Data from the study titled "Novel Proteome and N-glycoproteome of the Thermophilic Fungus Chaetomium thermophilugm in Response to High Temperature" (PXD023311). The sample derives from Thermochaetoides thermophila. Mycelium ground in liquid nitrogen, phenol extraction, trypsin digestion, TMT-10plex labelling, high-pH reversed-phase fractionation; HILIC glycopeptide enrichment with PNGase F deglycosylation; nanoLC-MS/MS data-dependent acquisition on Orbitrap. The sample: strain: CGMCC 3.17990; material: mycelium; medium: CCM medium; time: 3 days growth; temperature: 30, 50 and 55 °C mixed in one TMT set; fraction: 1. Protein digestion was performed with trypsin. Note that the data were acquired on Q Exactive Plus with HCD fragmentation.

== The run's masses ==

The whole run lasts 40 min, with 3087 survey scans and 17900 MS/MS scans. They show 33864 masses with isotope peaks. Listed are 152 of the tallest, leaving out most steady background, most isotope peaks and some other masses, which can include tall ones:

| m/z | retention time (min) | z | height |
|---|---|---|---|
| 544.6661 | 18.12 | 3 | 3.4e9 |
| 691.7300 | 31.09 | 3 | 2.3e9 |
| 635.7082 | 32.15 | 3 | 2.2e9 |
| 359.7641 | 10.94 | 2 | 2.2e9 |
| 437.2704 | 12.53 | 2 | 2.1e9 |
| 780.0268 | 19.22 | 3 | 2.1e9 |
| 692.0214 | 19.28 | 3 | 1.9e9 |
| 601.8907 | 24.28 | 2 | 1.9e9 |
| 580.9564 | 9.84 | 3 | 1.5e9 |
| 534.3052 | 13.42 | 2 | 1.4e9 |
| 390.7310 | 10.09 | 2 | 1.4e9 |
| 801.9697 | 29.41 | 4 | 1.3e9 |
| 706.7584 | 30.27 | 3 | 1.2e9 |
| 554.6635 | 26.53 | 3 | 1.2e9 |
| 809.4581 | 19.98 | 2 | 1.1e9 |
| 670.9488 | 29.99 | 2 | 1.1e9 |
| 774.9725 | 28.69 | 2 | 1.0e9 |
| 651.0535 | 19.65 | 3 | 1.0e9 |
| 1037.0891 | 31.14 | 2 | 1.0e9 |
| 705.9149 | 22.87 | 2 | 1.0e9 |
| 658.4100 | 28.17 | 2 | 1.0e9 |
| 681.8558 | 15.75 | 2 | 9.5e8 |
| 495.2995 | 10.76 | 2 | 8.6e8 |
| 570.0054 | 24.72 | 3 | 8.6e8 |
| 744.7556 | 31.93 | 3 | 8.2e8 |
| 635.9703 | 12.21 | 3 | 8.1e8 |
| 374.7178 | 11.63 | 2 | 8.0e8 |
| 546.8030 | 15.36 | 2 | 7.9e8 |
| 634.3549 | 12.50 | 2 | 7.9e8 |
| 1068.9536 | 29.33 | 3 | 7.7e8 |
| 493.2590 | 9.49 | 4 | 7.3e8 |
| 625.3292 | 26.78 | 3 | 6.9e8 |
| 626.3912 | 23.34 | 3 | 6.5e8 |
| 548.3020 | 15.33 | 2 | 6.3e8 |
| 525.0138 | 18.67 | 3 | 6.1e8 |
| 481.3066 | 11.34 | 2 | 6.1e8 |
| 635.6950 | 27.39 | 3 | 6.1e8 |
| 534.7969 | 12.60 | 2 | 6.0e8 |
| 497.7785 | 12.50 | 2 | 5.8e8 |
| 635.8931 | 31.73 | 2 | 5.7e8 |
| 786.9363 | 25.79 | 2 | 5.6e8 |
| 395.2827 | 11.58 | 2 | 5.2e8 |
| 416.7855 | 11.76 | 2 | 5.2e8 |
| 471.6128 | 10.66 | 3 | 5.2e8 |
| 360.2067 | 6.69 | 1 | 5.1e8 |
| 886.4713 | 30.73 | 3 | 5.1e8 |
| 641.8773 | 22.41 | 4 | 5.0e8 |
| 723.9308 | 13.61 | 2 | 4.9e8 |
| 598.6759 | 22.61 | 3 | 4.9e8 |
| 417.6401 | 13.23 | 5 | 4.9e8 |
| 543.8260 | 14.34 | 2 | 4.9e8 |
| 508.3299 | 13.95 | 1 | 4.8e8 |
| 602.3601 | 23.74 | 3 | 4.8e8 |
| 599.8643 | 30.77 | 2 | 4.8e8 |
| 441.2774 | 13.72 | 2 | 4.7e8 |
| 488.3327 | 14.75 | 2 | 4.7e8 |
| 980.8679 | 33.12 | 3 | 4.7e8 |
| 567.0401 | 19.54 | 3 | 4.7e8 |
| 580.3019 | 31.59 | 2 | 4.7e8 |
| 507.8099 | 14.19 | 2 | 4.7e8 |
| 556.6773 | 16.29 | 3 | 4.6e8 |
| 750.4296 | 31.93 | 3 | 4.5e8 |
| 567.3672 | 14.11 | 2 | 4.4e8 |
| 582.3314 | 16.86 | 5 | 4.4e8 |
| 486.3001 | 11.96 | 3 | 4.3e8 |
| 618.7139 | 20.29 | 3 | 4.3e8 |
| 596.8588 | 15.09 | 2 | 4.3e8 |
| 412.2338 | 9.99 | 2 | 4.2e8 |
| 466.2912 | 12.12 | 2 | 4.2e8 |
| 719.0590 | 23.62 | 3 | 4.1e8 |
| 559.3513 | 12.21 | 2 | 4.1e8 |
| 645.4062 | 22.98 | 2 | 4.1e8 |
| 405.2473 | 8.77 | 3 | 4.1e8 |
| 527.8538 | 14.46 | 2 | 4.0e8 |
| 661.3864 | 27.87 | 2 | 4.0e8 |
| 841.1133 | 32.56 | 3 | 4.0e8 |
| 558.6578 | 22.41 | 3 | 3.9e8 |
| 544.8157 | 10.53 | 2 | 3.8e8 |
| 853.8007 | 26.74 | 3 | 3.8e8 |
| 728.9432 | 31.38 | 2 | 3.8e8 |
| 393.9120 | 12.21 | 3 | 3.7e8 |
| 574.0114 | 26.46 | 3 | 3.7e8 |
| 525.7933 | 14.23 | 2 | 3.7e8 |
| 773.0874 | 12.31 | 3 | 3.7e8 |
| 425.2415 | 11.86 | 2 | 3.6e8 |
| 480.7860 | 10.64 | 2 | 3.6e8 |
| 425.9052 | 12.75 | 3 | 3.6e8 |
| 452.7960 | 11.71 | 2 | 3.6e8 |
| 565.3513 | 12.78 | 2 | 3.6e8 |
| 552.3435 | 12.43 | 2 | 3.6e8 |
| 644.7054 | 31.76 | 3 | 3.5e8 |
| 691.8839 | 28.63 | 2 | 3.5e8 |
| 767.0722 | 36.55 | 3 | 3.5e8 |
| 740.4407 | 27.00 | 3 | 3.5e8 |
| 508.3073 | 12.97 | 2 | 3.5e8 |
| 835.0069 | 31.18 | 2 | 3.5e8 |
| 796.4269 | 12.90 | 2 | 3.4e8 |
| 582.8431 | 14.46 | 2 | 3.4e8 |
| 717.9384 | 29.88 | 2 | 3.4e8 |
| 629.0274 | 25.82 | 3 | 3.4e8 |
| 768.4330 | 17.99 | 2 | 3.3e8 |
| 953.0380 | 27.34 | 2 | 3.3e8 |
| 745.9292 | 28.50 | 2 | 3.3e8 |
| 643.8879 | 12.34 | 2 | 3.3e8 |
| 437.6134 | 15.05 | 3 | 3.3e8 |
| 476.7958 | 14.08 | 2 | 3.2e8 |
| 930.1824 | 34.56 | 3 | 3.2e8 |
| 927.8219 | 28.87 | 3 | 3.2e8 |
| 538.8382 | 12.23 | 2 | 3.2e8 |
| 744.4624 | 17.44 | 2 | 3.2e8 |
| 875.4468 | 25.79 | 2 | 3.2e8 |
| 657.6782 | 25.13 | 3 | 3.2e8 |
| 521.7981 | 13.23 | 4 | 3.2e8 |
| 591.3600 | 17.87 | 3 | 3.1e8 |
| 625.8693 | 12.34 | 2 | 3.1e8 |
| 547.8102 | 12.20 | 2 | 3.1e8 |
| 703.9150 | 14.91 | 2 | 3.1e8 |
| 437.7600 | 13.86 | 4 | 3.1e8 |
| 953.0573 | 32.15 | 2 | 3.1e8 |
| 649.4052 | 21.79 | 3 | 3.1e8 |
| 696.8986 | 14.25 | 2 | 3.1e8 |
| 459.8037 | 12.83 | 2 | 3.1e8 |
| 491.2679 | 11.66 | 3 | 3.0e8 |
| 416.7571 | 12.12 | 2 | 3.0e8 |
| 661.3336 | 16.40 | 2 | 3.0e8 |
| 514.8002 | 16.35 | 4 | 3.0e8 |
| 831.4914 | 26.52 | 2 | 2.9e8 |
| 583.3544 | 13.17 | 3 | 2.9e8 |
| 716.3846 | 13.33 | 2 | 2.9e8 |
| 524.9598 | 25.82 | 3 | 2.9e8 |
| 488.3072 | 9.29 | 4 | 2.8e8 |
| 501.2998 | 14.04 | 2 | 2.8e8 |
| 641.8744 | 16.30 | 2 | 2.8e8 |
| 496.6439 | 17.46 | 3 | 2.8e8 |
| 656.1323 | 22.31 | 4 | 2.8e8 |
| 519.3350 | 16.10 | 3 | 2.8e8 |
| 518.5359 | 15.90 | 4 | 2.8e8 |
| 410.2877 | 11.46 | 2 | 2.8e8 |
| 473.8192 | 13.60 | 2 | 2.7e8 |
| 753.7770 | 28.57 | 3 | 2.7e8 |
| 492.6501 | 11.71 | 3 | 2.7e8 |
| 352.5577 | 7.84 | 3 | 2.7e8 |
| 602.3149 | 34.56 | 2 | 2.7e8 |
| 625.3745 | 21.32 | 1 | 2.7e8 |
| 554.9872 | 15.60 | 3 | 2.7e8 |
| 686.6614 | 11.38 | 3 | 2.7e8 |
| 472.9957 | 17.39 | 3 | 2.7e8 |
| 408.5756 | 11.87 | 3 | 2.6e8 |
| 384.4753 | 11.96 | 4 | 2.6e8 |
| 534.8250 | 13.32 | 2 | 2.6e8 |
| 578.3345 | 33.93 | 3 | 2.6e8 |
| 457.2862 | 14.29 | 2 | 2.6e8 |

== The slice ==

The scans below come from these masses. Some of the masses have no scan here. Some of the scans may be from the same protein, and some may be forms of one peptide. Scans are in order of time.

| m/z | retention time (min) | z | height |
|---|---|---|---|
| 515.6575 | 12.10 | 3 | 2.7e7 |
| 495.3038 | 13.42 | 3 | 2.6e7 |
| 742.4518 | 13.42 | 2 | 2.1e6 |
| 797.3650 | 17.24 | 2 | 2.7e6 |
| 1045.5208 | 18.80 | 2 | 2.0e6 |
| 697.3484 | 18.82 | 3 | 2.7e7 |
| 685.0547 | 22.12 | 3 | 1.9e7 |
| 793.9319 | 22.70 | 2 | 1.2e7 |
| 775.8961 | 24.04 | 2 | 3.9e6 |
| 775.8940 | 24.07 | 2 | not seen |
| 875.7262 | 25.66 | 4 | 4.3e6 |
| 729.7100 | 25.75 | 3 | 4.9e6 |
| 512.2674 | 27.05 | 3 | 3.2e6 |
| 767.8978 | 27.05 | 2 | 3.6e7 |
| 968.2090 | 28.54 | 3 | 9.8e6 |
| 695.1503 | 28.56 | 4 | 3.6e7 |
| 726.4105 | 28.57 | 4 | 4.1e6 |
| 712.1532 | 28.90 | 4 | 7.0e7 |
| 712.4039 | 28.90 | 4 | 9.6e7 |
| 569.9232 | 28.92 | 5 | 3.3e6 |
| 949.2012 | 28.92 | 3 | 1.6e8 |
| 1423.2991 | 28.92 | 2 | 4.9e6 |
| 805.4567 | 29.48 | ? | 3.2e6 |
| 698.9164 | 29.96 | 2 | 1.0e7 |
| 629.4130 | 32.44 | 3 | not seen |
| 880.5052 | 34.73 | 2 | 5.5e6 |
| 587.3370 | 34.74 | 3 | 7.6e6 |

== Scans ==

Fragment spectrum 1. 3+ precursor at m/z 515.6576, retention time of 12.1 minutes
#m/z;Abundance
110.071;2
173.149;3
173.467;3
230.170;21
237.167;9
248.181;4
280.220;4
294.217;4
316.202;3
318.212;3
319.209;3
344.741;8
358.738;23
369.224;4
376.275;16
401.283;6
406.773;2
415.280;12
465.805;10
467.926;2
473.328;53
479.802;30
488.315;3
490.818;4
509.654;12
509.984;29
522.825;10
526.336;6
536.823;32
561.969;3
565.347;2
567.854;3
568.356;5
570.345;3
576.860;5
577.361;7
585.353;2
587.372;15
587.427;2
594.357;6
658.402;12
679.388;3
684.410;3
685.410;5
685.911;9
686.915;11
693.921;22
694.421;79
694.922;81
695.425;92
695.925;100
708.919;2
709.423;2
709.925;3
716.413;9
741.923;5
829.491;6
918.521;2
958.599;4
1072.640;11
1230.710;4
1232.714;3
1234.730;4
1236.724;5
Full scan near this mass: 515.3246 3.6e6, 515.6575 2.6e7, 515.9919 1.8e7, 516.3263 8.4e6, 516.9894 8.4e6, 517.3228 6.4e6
Proposed peptide: (tmt)-K(tmt)ELENPK(tmt)
Estimated probability: 99%
Could also be: -
Identified fragments:
ion	m/z
y1	376.275
y2	473.328
y2^2	237.167
y3	587.372
y4	716.413
y5	829.491
b1	587.427
b1^2	294.217
b2^2	358.738
b3^2	415.280
b4	958.599
b4^2	479.802
b5	1072.640
b5^2	536.823
b6^2	585.353
y3-17	570.345
parent-18^3	509.654
parent-17^3	509.984
whole tag	230.170

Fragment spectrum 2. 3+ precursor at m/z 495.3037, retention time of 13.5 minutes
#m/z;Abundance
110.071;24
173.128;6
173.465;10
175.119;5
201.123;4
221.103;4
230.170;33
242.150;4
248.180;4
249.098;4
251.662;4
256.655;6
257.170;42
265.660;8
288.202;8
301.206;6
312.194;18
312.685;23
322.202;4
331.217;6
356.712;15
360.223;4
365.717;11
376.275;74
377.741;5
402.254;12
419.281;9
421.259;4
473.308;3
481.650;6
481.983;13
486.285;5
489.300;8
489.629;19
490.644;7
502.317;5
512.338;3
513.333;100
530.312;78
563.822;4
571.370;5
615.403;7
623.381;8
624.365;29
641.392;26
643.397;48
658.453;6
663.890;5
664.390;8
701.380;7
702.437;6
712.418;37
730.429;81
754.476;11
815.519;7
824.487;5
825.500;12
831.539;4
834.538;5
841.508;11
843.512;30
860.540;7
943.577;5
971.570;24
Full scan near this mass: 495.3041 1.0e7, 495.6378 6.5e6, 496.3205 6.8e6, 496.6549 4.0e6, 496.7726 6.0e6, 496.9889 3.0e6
Proposed peptide: (tmt)-ATQLSLQHK(tmt)
Estimated probability: 99%
Could also be: -
Identified fragments:
ion	m/z
y1	376.275
y2	513.333
y2^2	257.170
y3	641.392
y4	754.476
y4^2	377.741
y5	841.508
y5^2	421.259
b1	301.206
b2	402.254
b3	530.312
b4	643.397
b5	730.429
b6	843.512
b7	971.570
y3-18	623.381
y3-17	624.365
y3-17^2	312.685
y5-17	824.487
b5-18	712.418
b6-18	825.500
a3	502.317
a4	615.403
a5	702.437
a6	815.519
a7	943.577
parent-18^3	489.300
parent-17^3	489.629
internal LS-28	173.128
internal LS	201.123
internal QL	242.150
immonium H	110.071
whole tag	230.170

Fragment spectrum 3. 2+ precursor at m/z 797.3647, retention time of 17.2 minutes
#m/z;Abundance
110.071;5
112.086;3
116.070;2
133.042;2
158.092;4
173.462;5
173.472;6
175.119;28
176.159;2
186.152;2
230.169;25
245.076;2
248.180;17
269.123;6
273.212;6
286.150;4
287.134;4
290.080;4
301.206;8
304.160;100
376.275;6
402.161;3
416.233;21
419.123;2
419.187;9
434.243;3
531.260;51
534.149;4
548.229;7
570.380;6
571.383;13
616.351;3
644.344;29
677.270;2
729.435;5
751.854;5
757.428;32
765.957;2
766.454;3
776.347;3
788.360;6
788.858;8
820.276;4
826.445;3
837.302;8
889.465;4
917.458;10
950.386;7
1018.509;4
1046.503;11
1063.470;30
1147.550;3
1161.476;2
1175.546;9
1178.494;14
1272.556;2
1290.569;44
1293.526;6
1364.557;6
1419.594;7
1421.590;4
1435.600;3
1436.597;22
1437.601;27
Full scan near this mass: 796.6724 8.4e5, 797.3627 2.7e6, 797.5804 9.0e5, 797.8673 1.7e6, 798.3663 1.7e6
Proposed peptide: (tmt)-ADDLIC(cam)EEDER
Estimated probability: 99%
Could also be: -
Identified fragments:
ion	m/z
y1	175.119
y2	304.160
y3	419.187
y4	548.229
y5	677.270
y6	837.302
y7	950.386
y8	1063.470
y9	1178.494
y10	1293.526
b1	301.206
b2	416.233
b3	531.260
b4	644.344
b5	757.428
b6	917.458
b7	1046.503
b8	1175.546
b9	1290.569
y1-17	158.092
y2-18	286.150
y2-17	287.134
y3-17	402.161
y6-17	820.276
y9-17	1161.476
b9-18	1272.556
a1	273.212
a4	616.351
a5	729.435
a6	889.465
a7	1018.509
a8	1147.550
parent-18^2	788.360
parent-17^2	788.858
internal ED	245.076
internal C(cam)E	290.080
internal C(cam)EE	419.123
internal C(cam)EED	534.149
immonium R-17	112.086
immonium C(cam)	133.042
whole tag	230.169

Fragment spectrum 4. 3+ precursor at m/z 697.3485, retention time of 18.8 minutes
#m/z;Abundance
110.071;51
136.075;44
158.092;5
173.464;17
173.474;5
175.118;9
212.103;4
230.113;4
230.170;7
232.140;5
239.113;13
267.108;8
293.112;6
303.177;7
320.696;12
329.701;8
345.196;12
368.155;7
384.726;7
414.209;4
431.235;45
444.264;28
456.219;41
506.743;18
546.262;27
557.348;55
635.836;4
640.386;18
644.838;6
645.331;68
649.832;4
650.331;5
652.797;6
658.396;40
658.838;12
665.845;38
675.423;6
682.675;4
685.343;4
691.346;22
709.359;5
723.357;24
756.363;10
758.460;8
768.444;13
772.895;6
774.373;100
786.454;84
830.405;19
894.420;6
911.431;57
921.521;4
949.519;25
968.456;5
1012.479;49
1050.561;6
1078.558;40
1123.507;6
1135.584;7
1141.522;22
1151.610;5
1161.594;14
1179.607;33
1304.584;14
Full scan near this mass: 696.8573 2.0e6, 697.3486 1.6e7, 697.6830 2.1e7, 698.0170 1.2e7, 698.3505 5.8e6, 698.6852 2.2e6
Proposed peptide: (tmt)-DVLTQYETHEVDQAGR
Estimated probability: 99%
Could also be: -
Identified fragments:
ion	m/z
y1	175.118
y2	232.140
y3	303.177
y4	431.235
y5	546.262
y6	645.331
y7	774.373
y8	911.431
y8^2	456.219
y9	1012.479
y9^2	506.743
y10	1141.522
y11	1304.584
y11^2	652.797
b1	345.196
b2	444.264
b3	557.348
b4	658.396
b5	786.454
b6	949.519
b7	1078.558
b8	1179.607
b9^2	658.838
b10^2	723.357
b11^2	772.895
b12^2	830.405
y1-17	158.092
y4-17	414.209
y7-18	756.363
y10-18	1123.507
b4-18	640.386
b5-18	768.444
b8-18	1161.594
b9-18^2	649.832
a5	758.460
a6	921.521
a7	1050.561
a8	1151.610
parent-18^3	691.346
internal TQ-18	212.103
internal TQ	230.113
internal TH	239.113
internal HE	267.108
internal YE	293.112
internal ETH	368.155
immonium H	110.071
immonium Y	136.075
whole tag	230.170
b9-18^2 13C	650.331

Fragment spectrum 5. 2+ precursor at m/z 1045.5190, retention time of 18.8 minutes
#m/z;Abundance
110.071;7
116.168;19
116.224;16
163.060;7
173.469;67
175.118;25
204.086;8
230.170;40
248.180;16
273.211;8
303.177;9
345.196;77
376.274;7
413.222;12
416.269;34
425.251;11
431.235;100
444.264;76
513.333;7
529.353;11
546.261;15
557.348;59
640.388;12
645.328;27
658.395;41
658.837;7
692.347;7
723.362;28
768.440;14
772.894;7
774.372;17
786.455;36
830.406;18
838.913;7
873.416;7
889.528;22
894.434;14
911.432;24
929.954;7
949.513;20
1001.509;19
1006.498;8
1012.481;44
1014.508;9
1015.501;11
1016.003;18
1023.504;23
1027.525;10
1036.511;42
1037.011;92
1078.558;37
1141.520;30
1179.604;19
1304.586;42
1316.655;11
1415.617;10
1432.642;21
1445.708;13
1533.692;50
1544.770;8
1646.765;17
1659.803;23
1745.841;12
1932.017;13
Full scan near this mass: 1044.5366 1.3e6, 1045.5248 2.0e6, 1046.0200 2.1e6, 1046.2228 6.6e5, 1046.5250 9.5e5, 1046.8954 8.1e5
Same neutral mass as scan 4, at another charge and at about the same time. Shared peaks include that scan's y4, y5, y6, y7, y8, y9, y10 and y11.
Proposed peptide: (tmt)-DVLTQYETHEVDQAGR
Estimated probability: 99%
Could also be: -
Identified fragments:
ion	m/z
y1	175.118
y3	303.177
y4	431.235
y5	546.261
y6	645.328
y7	774.372
y8	911.432
y9	1012.481
y10	1141.520
y11	1304.586
y12	1432.642
y13	1533.692
y14	1646.765
y15	1745.841
y15^2	873.416
b1	345.196
b2	444.264
b3	557.348
b4	658.395
b5	786.455
b6	949.513
b7	1078.558
b8	1179.604
b9	1316.655
b9^2	658.837
b10	1445.708
b10^2	723.362
b11	1544.770
b11^2	772.894
b12	1659.803
b12^2	830.406
b13^2	894.434
b14^2	929.954
y4-18	413.222
y12-17	1415.617
b4-18	640.388
b5-18	768.440
a2	416.269
a3	529.353
parent-18^2	1036.511
parent-17^2	1037.011
immonium H	110.071
whole tag	230.170

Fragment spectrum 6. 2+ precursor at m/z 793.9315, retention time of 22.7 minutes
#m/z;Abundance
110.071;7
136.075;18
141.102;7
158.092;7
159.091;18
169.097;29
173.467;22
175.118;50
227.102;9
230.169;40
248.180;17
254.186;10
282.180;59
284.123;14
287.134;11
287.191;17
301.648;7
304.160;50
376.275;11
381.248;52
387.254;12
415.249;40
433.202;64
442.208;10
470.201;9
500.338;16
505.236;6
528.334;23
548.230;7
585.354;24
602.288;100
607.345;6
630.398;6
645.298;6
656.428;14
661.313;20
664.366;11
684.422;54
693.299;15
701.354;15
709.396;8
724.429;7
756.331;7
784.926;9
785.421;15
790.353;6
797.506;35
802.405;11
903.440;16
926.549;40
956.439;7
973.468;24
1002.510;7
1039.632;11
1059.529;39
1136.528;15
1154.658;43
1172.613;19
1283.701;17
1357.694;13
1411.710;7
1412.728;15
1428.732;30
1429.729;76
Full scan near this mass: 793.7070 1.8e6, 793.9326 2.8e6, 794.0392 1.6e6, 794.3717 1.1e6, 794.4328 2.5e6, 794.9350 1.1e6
Proposed peptide: (tmt)-GQIGVIELDEER
Estimated probability: 99%
Could also be: -
Identified fragments:
ion	m/z
y1	175.118
y2	304.160
y3	433.202
y4	548.230
y5	661.313
y6	790.353
y7	903.440
y8	1002.510
y9	1059.529
y10	1172.613
b1	287.191
b2	415.249
b3	528.334
b4	585.354
b5	684.422
b6	797.506
b7	926.549
b8	1039.632
b9	1154.658
b10	1283.701
y1-17	158.092
y2-17	287.134
a2	387.254
a3	500.338
a5	656.428
parent-18^2	784.926
parent-17^2	785.421
whole tag	230.169

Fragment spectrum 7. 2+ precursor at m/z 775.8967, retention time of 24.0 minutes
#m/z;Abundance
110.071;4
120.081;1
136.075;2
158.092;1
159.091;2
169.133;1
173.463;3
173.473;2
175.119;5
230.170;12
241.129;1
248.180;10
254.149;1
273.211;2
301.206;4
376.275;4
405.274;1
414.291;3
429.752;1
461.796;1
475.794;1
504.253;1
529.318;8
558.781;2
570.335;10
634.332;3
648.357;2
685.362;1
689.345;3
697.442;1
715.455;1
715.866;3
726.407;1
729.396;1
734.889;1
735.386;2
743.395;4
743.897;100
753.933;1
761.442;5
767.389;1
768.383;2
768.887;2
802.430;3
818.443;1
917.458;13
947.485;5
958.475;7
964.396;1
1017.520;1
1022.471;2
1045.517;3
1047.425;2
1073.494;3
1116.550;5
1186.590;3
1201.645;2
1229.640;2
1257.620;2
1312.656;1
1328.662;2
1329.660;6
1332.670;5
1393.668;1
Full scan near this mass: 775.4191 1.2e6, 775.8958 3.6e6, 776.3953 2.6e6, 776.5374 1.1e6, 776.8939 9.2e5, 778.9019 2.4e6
Proposed peptide: (tmt)-ALDC(cam)IDQAIM(ox)R
Estimated probability: 99%
Could also be: -
Identified fragments:
ion	m/z
y1	175.119
y5	634.332
y8	1022.471
b1	301.206
b2	414.291
b3	529.318
b4	689.345
b5	802.430
b6	917.458
b7	1045.517
b8	1116.550
b9	1229.640
y1-17	158.092
y5-64	570.335
y6-64	685.362
y8-64	958.475
y10-64	1186.590
a1	273.211
a7	1017.520
a9	1201.645
parent-64^2	743.897
parent-17^2	767.389
whole tag	230.170

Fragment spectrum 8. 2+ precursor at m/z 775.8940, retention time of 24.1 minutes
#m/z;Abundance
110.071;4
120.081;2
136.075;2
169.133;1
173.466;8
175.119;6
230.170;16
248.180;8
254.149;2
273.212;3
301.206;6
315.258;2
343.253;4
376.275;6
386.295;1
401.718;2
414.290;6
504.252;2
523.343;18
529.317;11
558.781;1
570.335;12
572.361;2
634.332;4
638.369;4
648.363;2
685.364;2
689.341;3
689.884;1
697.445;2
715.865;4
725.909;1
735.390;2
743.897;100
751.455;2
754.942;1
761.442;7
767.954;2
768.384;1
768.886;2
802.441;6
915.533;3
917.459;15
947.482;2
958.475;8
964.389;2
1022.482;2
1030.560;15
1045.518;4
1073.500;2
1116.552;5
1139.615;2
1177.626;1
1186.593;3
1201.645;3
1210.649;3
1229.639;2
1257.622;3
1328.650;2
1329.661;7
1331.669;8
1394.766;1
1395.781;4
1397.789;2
Same precursor as scan 7 and at about the same time. The peaks in common include scan 7's b4, b6, b7, b8, b9, y1, y5 and y8.
Proposed peptide: (tmt)-ALDC(cam)IDQAIM(ox)R
Estimated probability: 99%
Could also be: -
Identified fragments:
ion	m/z
y1	175.119
y5	634.332
y8	1022.482
b1	301.206
b2	414.290
b3	529.317
b4	689.341
b6	917.459
b7	1045.518
b8	1116.552
b9	1229.639
y5-64	570.335
y6-64	685.364
y8-64	958.475
y9-64	1073.500
y10-64	1186.593
a1	273.212
a2	386.295
a9	1201.645
parent-64^2	743.897
whole tag	230.170

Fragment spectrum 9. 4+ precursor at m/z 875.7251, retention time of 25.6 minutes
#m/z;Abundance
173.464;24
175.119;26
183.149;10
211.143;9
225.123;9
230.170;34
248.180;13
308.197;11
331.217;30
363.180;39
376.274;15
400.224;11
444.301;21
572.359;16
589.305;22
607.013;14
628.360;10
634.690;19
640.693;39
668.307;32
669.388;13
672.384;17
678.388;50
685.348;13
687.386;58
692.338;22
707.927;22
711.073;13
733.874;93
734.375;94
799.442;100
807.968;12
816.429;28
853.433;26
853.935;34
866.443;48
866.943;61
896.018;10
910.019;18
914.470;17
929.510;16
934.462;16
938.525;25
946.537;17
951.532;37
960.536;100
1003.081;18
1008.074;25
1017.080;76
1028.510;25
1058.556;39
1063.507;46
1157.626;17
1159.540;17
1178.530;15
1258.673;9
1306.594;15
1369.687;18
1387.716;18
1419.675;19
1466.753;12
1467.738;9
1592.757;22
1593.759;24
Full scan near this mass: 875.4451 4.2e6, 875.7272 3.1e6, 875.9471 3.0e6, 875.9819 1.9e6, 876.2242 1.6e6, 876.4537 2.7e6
Proposed peptide: (tmt)-EEPK(tmt)K(tmt)DAEGFTIPPLMNDPISQAQR as its M+1 isotope
Estimated probability: 99%
Could also be: -
Identified fragments:
ion	m/z
y1	175.119
y5	589.305
y7	799.442
y7^2	400.224
y8	914.470
y9	1028.510
y12	1369.687
y12^2	685.348
y13	1466.753
y13^2	733.874
b6^2	707.927
b8^2	807.968
b10^2	910.019
b10^3	607.013
b11^2	960.536
b11^3	640.693
b12^2	1017.080
b12^3	678.388
b11-18^2	951.532
b12-18^2	1008.074
a1	331.217
internal IP-28	183.149
internal IP	211.143
internal IPP	308.197
internal PPLMND	668.307
whole tag	230.170
y13^2 13C	734.375

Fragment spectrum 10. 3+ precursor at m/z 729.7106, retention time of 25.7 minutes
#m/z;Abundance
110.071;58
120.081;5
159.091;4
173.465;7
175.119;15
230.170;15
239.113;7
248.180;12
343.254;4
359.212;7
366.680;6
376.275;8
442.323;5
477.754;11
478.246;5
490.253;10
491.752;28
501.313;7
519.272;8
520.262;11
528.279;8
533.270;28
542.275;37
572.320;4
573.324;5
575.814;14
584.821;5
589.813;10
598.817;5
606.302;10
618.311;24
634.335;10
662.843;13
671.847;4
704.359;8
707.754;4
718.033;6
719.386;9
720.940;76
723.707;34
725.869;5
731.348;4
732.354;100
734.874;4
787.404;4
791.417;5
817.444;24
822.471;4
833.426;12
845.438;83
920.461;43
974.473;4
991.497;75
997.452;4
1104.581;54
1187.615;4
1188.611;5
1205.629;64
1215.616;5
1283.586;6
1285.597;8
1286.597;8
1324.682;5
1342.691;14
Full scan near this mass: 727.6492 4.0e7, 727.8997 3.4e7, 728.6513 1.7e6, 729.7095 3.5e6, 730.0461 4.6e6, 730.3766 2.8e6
Proposed peptide: (tmt)-EMQNIHTIASNLQTMAR
Estimated probability: 99%
Could also be: -
Identified fragments:
ion	m/z
y1	175.119
y4	478.246
y5	606.302
y6	719.386
y7	833.426
y8	920.461
y9	991.497
y10	1104.581
y11	1205.629
y12	1342.691
y12^2	671.847
b1	359.212
b2	490.253
b3	618.311
b4	732.354
b5	845.438
b6^2	491.752
b7^2	542.275
b8^2	598.817
b9^2	634.335
b11^2	734.874
b12^2	791.417
y9-17	974.473
y11-18	1187.615
y11-17	1188.611
y12-18	1324.682
y12-18^2	662.843
b7-18^2	533.270
b8-18^2	589.813
b11-18^2	725.869
a4	704.359
a5	817.444
parent-18^3	723.707
internal HT	239.113
immonium H	110.071
whole tag	230.170

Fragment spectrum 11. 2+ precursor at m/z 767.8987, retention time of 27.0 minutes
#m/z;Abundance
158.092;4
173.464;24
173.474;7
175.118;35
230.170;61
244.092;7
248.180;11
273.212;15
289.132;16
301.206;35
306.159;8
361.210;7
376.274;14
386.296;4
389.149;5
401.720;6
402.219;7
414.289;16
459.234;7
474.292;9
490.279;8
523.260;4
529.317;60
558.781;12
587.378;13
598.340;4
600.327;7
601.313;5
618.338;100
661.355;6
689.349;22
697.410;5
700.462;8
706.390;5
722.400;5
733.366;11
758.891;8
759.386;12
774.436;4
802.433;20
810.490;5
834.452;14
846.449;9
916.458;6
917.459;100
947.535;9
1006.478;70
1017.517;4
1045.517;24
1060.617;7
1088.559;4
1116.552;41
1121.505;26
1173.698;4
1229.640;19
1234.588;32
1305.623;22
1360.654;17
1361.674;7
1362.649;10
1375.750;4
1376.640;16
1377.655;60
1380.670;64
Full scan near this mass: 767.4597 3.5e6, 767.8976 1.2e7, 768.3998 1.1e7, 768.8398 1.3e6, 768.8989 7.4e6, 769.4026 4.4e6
Relative to scan 8, this peptide measures about 15.99 Da lighter. Recurring here: that scan's b2, b3, b4, b6, b7, b8, b9 and y1. Shifted by that mass: that scan's y5 to 618.338, y8 to 1006.478.
Proposed peptide: (tmt)-ALDC(cam)IDQAIMR
Estimated probability: 99%
Could also be: -
Identified fragments:
ion	m/z
y1	175.118
y2	306.159
y4	490.279
y5	618.338
y6	733.366
y7	846.449
y8	1006.478
y9	1121.505
y10	1234.588
b1	301.206
b2	414.289
b3	529.317
b4	689.349
b5	802.433
b6	917.459
b7	1045.517
b8	1116.552
b9	1229.640
y1-17	158.092
y2-17	289.132
y3-17	402.219
y5-17	601.313
a1	273.212
a2	386.296
a4	661.355
a5	774.436
a7	1017.517
a8	1088.559
parent-18^2	758.891
parent-17^2	759.386
internal DQ	244.092
internal LDC(cam)	389.149
whole tag	230.170
Further peaks fit a co-eluting peptide: (tmt)-MLLLGAGESGK(tmt), 2+, precursor 767.46. Ions: y1 376.274, b2 474.292, b3 587.378, b4 700.462, y5 706.390, y7 834.452, y8 947.535, y9 1060.617, y10 1173.698

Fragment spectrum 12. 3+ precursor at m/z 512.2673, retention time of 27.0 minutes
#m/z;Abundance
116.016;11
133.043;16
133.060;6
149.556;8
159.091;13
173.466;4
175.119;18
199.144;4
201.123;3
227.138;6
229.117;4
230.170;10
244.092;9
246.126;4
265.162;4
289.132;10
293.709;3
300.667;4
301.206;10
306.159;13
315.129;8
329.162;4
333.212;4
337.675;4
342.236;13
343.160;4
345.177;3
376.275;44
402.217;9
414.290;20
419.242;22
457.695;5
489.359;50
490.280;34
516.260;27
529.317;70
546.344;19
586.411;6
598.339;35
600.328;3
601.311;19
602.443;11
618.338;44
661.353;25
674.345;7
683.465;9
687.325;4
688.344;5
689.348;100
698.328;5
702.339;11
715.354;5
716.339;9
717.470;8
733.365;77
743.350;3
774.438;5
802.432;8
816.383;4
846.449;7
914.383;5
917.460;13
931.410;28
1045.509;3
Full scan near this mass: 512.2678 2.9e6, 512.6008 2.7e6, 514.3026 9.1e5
Same neutral mass as scan 11, at another charge and at about the same time. The peaks in common include that scan's b6, b7, y1, y2, y4, y5, y6 and y7.
Proposed peptide: (tmt)-ALDC(cam)IDQAIMR
Estimated probability: 99%
Could also be: -
Identified fragments:
ion	m/z
y1	175.119
y2	306.159
y3	419.242
y4	490.280
y5	618.338
y6	733.365
y7	846.449
b1	301.206
b2	414.290
b3	529.317
b4	689.348
b5	802.432
b6	917.460
b7	1045.509
y2-17	289.132
y3-17	402.217
y5-17	601.311
y6-18	715.354
y6-17	716.339
a4	661.353
a5	774.438
internal LD-28	201.123
internal LD	229.117
internal DQ	244.092
internal DQA	315.129
immonium C(cam)	133.043
whole tag	230.170

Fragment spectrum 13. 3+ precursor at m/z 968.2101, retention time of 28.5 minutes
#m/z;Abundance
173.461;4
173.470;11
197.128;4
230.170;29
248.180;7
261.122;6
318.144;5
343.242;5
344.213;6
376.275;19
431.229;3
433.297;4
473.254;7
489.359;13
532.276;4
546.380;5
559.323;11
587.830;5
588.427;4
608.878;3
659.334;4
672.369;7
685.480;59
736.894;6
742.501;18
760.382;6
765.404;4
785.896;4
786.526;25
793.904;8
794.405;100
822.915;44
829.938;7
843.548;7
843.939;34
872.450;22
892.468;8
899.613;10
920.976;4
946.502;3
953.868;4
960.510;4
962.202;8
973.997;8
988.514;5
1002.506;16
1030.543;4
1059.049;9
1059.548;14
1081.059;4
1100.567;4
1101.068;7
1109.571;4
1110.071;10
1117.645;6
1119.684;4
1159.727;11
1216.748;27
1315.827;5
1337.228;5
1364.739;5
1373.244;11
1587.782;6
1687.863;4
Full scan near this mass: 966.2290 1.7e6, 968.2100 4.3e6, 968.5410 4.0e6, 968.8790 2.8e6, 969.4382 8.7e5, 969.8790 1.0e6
Proposed peptide: no reliable match

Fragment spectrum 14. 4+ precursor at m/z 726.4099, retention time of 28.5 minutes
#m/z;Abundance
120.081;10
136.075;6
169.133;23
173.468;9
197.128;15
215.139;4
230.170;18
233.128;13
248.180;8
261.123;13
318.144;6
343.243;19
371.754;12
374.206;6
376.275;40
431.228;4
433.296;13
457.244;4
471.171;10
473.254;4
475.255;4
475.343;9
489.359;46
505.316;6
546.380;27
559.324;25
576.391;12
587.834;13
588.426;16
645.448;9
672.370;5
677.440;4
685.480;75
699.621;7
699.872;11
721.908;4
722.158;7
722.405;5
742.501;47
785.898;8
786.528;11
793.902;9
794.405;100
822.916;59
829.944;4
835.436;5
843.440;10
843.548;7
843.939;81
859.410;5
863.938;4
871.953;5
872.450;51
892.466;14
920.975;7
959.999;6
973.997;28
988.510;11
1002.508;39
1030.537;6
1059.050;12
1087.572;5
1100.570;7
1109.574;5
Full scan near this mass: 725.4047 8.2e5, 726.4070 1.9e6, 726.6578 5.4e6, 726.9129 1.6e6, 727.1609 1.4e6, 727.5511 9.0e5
Proposed peptide: (tmt)-NEWTK(tmt)PEE(cam)DVPYLTPVLK(tmt)
Estimated probability: 30%
Could also be: (tmt)-NEWTK(tmt)PEED(cam)VPYLTPVLK(tmt), probability 30%
Identified fragments for the leading candidate:
ion	m/z
y1	376.275
y2	489.359
y3	588.426
y4	685.480
y4^2	343.243
y5	786.528
b2	473.254
b5^2	559.324
b7^2	672.370
b9^2	822.916
b10^2	872.450
b11^2	920.975
b12^2	1002.508
b13^2	1059.050
b14^2	1109.574
b10-17^2	863.938
b14-18^2	1100.570
parent-18^4	721.908
parent-17^4	722.158
internal VP-28	169.133
internal VP	197.128
internal LT	215.139
internal PY-28	233.128
internal PY	261.123
internal PYL	374.206
internal PYLT	475.255
immonium Y	136.075
whole tag	230.170
parent-17^4 13C	722.405

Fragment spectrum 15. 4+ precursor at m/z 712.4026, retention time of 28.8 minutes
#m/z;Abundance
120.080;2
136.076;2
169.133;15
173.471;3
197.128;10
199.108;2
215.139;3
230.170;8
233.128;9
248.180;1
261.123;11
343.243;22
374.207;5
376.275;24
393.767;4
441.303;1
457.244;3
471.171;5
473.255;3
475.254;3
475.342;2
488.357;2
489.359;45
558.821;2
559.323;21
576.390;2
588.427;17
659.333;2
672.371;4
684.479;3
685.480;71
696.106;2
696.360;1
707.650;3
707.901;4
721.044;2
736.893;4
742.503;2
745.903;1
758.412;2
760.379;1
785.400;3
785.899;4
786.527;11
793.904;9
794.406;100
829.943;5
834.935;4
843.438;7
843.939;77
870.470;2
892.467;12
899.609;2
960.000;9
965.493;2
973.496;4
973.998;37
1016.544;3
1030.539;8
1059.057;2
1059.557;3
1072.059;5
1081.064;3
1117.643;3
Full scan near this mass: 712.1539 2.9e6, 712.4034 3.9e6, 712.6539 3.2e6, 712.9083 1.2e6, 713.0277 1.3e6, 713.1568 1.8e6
Proposed peptide: (tmt)-NEWTK(tmt)PEEDVPYLTPVLK(tmt) as its M+1 isotope
Estimated probability: 99%
Could also be: -
Identified fragments:
ion	m/z
y1	376.275
y2	489.359
y3	588.427
y4	685.480
y4^2	343.243
y5	786.527
y5^2	393.767
y6	899.609
b2	473.255
b3	659.333
b4	760.379
b5	1117.643
b5^2	559.323
b7^2	672.371
b8^2	736.893
b9^2	794.406
b10^2	843.939
b11^2	892.467
b12^2	973.998
b13^2	1030.539
b14^2	1081.064
y6-18^2	441.303
b9-18^2	785.400
b9-17^2	785.899
b10-18^2	834.935
b14-18^2	1072.059
parent-18^4	707.650
parent-17^4	707.901
internal VP-28	169.133
internal VP	197.128
internal TP	199.108
internal LT	215.139
internal PY-28	233.128
internal PY	261.123
internal PYL	374.207
internal PEED	471.171
internal PYLT	475.254
immonium Y	136.076
whole tag	230.170

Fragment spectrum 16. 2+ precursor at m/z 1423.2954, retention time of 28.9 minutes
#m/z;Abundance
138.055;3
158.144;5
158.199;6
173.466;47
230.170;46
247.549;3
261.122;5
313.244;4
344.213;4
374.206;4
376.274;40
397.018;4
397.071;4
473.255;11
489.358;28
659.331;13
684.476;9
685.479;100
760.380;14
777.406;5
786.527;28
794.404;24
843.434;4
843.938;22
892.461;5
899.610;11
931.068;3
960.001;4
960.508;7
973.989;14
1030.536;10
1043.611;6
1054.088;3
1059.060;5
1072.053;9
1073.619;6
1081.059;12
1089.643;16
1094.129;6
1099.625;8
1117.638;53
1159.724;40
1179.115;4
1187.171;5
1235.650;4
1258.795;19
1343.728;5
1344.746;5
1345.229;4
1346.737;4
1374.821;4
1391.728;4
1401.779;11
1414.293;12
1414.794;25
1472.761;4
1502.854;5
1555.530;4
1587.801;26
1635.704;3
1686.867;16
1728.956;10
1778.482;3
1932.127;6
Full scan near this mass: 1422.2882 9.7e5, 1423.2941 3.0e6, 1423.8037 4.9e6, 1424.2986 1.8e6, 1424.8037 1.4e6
Proposed peptide: (tmt)-NEWTK(tmt)PEEDVPYLTPVLK(tmt)
Estimated probability: 99%
Could also be: -
Identified fragments:
ion	m/z
y1	376.274
y2	489.358
y4	685.479
y5	786.527
y6	899.610
y8	1159.724
y9	1258.795
y11	1502.854
y13	1728.956
y14^2	1043.611
y15^2	1094.129
y16^2	1187.171
b1	344.213
b2	473.255
b3	659.331
b4	760.380
b5	1117.638
b7	1343.728
b8	1472.761
b9	1587.801
b9^2	794.404
b10	1686.867
b10^2	843.938
b11^2	892.461
b12^2	973.989
b13^2	1030.536
b14^2	1081.059
b16^2	1179.115
b5-18	1099.625
b14-18^2	1072.053
a5	1089.643
parent-18^2	1414.293
parent-17^2	1414.794
internal PY	261.122
internal PYL	374.206
whole tag	230.170

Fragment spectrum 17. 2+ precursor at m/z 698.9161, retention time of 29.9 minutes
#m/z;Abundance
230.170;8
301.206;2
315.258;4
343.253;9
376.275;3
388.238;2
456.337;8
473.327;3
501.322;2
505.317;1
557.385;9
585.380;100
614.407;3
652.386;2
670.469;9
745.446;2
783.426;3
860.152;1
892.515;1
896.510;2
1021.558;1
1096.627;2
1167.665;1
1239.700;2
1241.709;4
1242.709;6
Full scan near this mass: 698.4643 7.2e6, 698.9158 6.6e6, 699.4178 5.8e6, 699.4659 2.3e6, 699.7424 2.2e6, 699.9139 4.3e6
Proposed peptide: (tmt)-ASLLMFEK(tmt)
Estimated probability: 99%
Could also be: -
Identified fragments:
ion	m/z
y1	376.275
y2	505.317
y3	652.386
y4	783.426
y5	896.510
y7	1096.627
b1	301.206
b2	388.238
b3	501.322
b4	614.407
b5	745.446
b6	892.515
b7	1021.558
a3	473.327
whole tag	230.170

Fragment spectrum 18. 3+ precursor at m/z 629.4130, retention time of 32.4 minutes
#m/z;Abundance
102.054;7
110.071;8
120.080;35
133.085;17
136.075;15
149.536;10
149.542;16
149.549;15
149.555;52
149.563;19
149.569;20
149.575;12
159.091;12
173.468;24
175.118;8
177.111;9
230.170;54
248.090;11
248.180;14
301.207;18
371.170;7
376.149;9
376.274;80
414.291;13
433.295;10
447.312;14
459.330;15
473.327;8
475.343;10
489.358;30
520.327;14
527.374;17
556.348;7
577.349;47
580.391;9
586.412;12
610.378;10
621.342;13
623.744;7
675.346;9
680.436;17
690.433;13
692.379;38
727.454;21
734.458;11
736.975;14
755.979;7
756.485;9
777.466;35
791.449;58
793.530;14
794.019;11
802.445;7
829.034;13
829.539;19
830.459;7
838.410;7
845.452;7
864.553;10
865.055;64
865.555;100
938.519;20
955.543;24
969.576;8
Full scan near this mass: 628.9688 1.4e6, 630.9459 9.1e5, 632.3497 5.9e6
Proposed peptide: (tmt)-ALIAEIEALK(tmt)K(tmt)
Estimated probability: 95%
Could also be: -
Identified fragments:
ion	m/z
y1	376.274
y4^2	459.330
y6^2	580.391
y8^2	680.436
y9^2	736.975
b1	301.207
b2	414.291
b3	527.374
b5	727.454
b7	969.576
b10^2	755.979
parent-17^3	623.744
immonium E	102.054
whole tag	230.170
b10^2 13C	756.485

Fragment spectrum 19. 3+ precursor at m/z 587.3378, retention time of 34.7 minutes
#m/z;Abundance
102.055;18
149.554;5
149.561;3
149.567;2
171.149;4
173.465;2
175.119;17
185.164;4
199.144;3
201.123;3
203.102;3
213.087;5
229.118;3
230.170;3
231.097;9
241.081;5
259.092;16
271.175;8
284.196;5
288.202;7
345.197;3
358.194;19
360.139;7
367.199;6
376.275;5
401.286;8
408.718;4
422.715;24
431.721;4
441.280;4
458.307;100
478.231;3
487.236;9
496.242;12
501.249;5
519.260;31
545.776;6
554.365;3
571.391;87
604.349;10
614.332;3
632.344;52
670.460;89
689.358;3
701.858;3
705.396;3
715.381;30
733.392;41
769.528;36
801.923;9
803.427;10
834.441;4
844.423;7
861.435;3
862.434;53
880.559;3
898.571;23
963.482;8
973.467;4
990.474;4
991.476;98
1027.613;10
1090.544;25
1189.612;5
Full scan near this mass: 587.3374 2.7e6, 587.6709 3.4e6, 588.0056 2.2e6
Proposed peptide: (tmt)-DSSLTEEVVLGLLR
Estimated probability: 99%
Could also be: -
Identified fragments:
ion	m/z
y1	175.119
y2	288.202
y3	401.286
y4	458.307
y5	571.391
y6	670.460
y7	769.528
y8	898.571
y9	1027.613
b1	345.197
b3	519.260
b4	632.344
b5	733.392
b6	862.434
b7	991.476
b8	1090.544
b9	1189.612
y2-17	271.175
y4-17	441.280
y5-17	554.365
y8-18	880.559
b3-18	501.249
b4-18	614.332
b5-18	715.381
b6-18	844.423
b7-18	973.467
a4	604.349
a5	705.396
a6	834.441
a7	963.482
internal VV-28	171.149
internal VV	199.144
internal SL	201.123
internal TE-28	203.102
internal TE-18	213.087
internal EV	229.118
internal TE	231.097
internal EE-18	241.081
internal EE	259.092
internal LGL	284.196
internal TEE	360.139
immonium E	102.055
whole tag	230.170

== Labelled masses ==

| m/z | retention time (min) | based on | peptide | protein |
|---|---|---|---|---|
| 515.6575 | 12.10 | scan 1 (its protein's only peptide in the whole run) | (tmt)-K(tmt)ELENPK(tmt) | ATP synthase subunit 4 (G0RZL3) (rests on one peptide) |
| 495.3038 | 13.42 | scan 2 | (tmt)-ATQLSLQHK(tmt) | Cytochrome b-c1 complex subunit 7 (G0SEF3) |
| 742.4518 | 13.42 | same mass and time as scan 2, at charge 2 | (tmt)-ATQLSLQHK(tmt) | Cytochrome b-c1 complex subunit 7 (G0SEF3) |
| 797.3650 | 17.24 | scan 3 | (tmt)-ADDLIC(cam)EEDER | Cytochrome b-c1 complex subunit 7 (G0SEF3) |
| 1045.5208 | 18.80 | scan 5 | (tmt)-DVLTQYETHEVDQAGR | Putative suppressor of profilin protein (G0S7K3) |
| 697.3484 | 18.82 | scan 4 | (tmt)-DVLTQYETHEVDQAGR | Putative suppressor of profilin protein (G0S7K3) |
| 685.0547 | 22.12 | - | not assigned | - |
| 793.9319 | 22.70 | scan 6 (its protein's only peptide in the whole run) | (tmt)-GQIGVIELDEER | phosphoadenylyl-sulfate reductase (thioredoxin) (G0S138) (rests on one peptide) |
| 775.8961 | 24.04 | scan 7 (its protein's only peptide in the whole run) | (tmt)-ALDC(cam)IDQAIM(ox)R | Vesicular-fusion protein sec17-like protein (G0S051) (rests on one peptide) |
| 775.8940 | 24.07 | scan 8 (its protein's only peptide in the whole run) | (tmt)-ALDC(cam)IDQAIM(ox)R | Vesicular-fusion protein sec17-like protein (G0S051) (rests on one peptide) |
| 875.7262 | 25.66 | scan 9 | (tmt)-EEPK(tmt)K(tmt)DAEGFTIPPLMNDPISQAQR as its M+1 isotope | Putative suppressor of profilin protein (G0S7K3) |
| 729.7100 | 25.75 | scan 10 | (tmt)-EMQNIHTIASNLQTMAR | Putative suppressor of profilin protein (G0S7K3) |
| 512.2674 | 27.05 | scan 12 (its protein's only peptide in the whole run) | (tmt)-ALDC(cam)IDQAIMR | Vesicular-fusion protein sec17-like protein (G0S051) (rests on one peptide) |
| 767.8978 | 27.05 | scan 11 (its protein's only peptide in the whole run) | (tmt)-ALDC(cam)IDQAIMR | Vesicular-fusion protein sec17-like protein (G0S051) (rests on one peptide) |
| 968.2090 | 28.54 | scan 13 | not assigned | - |
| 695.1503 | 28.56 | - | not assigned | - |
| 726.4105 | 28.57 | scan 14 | (tmt)-NEWTK(tmt)PEE(cam)DVPYLTPVLK(tmt) (only a guess) | Cytochrome b-c1 complex subunit 7 (G0SEF3), if the peptide is right |
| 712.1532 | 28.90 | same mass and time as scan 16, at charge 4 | (tmt)-NEWTK(tmt)PEEDVPYLTPVLK(tmt) | Cytochrome b-c1 complex subunit 7 (G0SEF3) |
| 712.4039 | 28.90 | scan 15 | (tmt)-NEWTK(tmt)PEEDVPYLTPVLK(tmt) as its M+1 isotope | Cytochrome b-c1 complex subunit 7 (G0SEF3) |
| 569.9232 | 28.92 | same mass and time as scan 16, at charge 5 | (tmt)-NEWTK(tmt)PEEDVPYLTPVLK(tmt) | Cytochrome b-c1 complex subunit 7 (G0SEF3) |
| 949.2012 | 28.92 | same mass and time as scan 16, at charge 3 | (tmt)-NEWTK(tmt)PEEDVPYLTPVLK(tmt) | Cytochrome b-c1 complex subunit 7 (G0SEF3) |
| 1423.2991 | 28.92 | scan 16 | (tmt)-NEWTK(tmt)PEEDVPYLTPVLK(tmt) | Cytochrome b-c1 complex subunit 7 (G0SEF3) |
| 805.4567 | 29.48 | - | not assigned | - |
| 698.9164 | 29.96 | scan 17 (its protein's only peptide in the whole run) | (tmt)-ASLLMFEK(tmt) | Putative GTP binding protein (G0S4J9) (rests on one peptide) |
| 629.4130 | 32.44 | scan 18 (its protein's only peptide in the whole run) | (tmt)-ALIAEIEALK(tmt)K(tmt) | GRIP domain-containing protein (G0S0U9) (rests on one peptide) |
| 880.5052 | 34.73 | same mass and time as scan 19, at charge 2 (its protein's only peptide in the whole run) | (tmt)-DSSLTEEVVLGLLR | Serine/threonine-protein phosphatase 2A 56 kDa regulatory subunit (G0SF98) (rests on one peptide) |
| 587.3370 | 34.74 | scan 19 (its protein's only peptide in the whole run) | (tmt)-DSSLTEEVVLGLLR | Serine/threonine-protein phosphatase 2A 56 kDa regulatory subunit (G0SF98) (rests on one peptide) |

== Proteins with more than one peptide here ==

- Scans 2, 3, 15 and 16: 3 peptides of Cytochrome b-c1 complex subunit 7 (CTHT_0063540, G0SEF3, Chaetomium thermophilum). These scans cover residues 42-52, 75-83 and 88-105 of its 129 residues. Scan 14 may belong here too.
- Scans 4, 5, 9 and 10: 3 peptides of Putative suppressor of profilin protein (CTHT_0036620, G0S7K3, Chaetomium thermophilum). These scans cover residues 119-135, 197-212 and 419-443 of its 867 residues.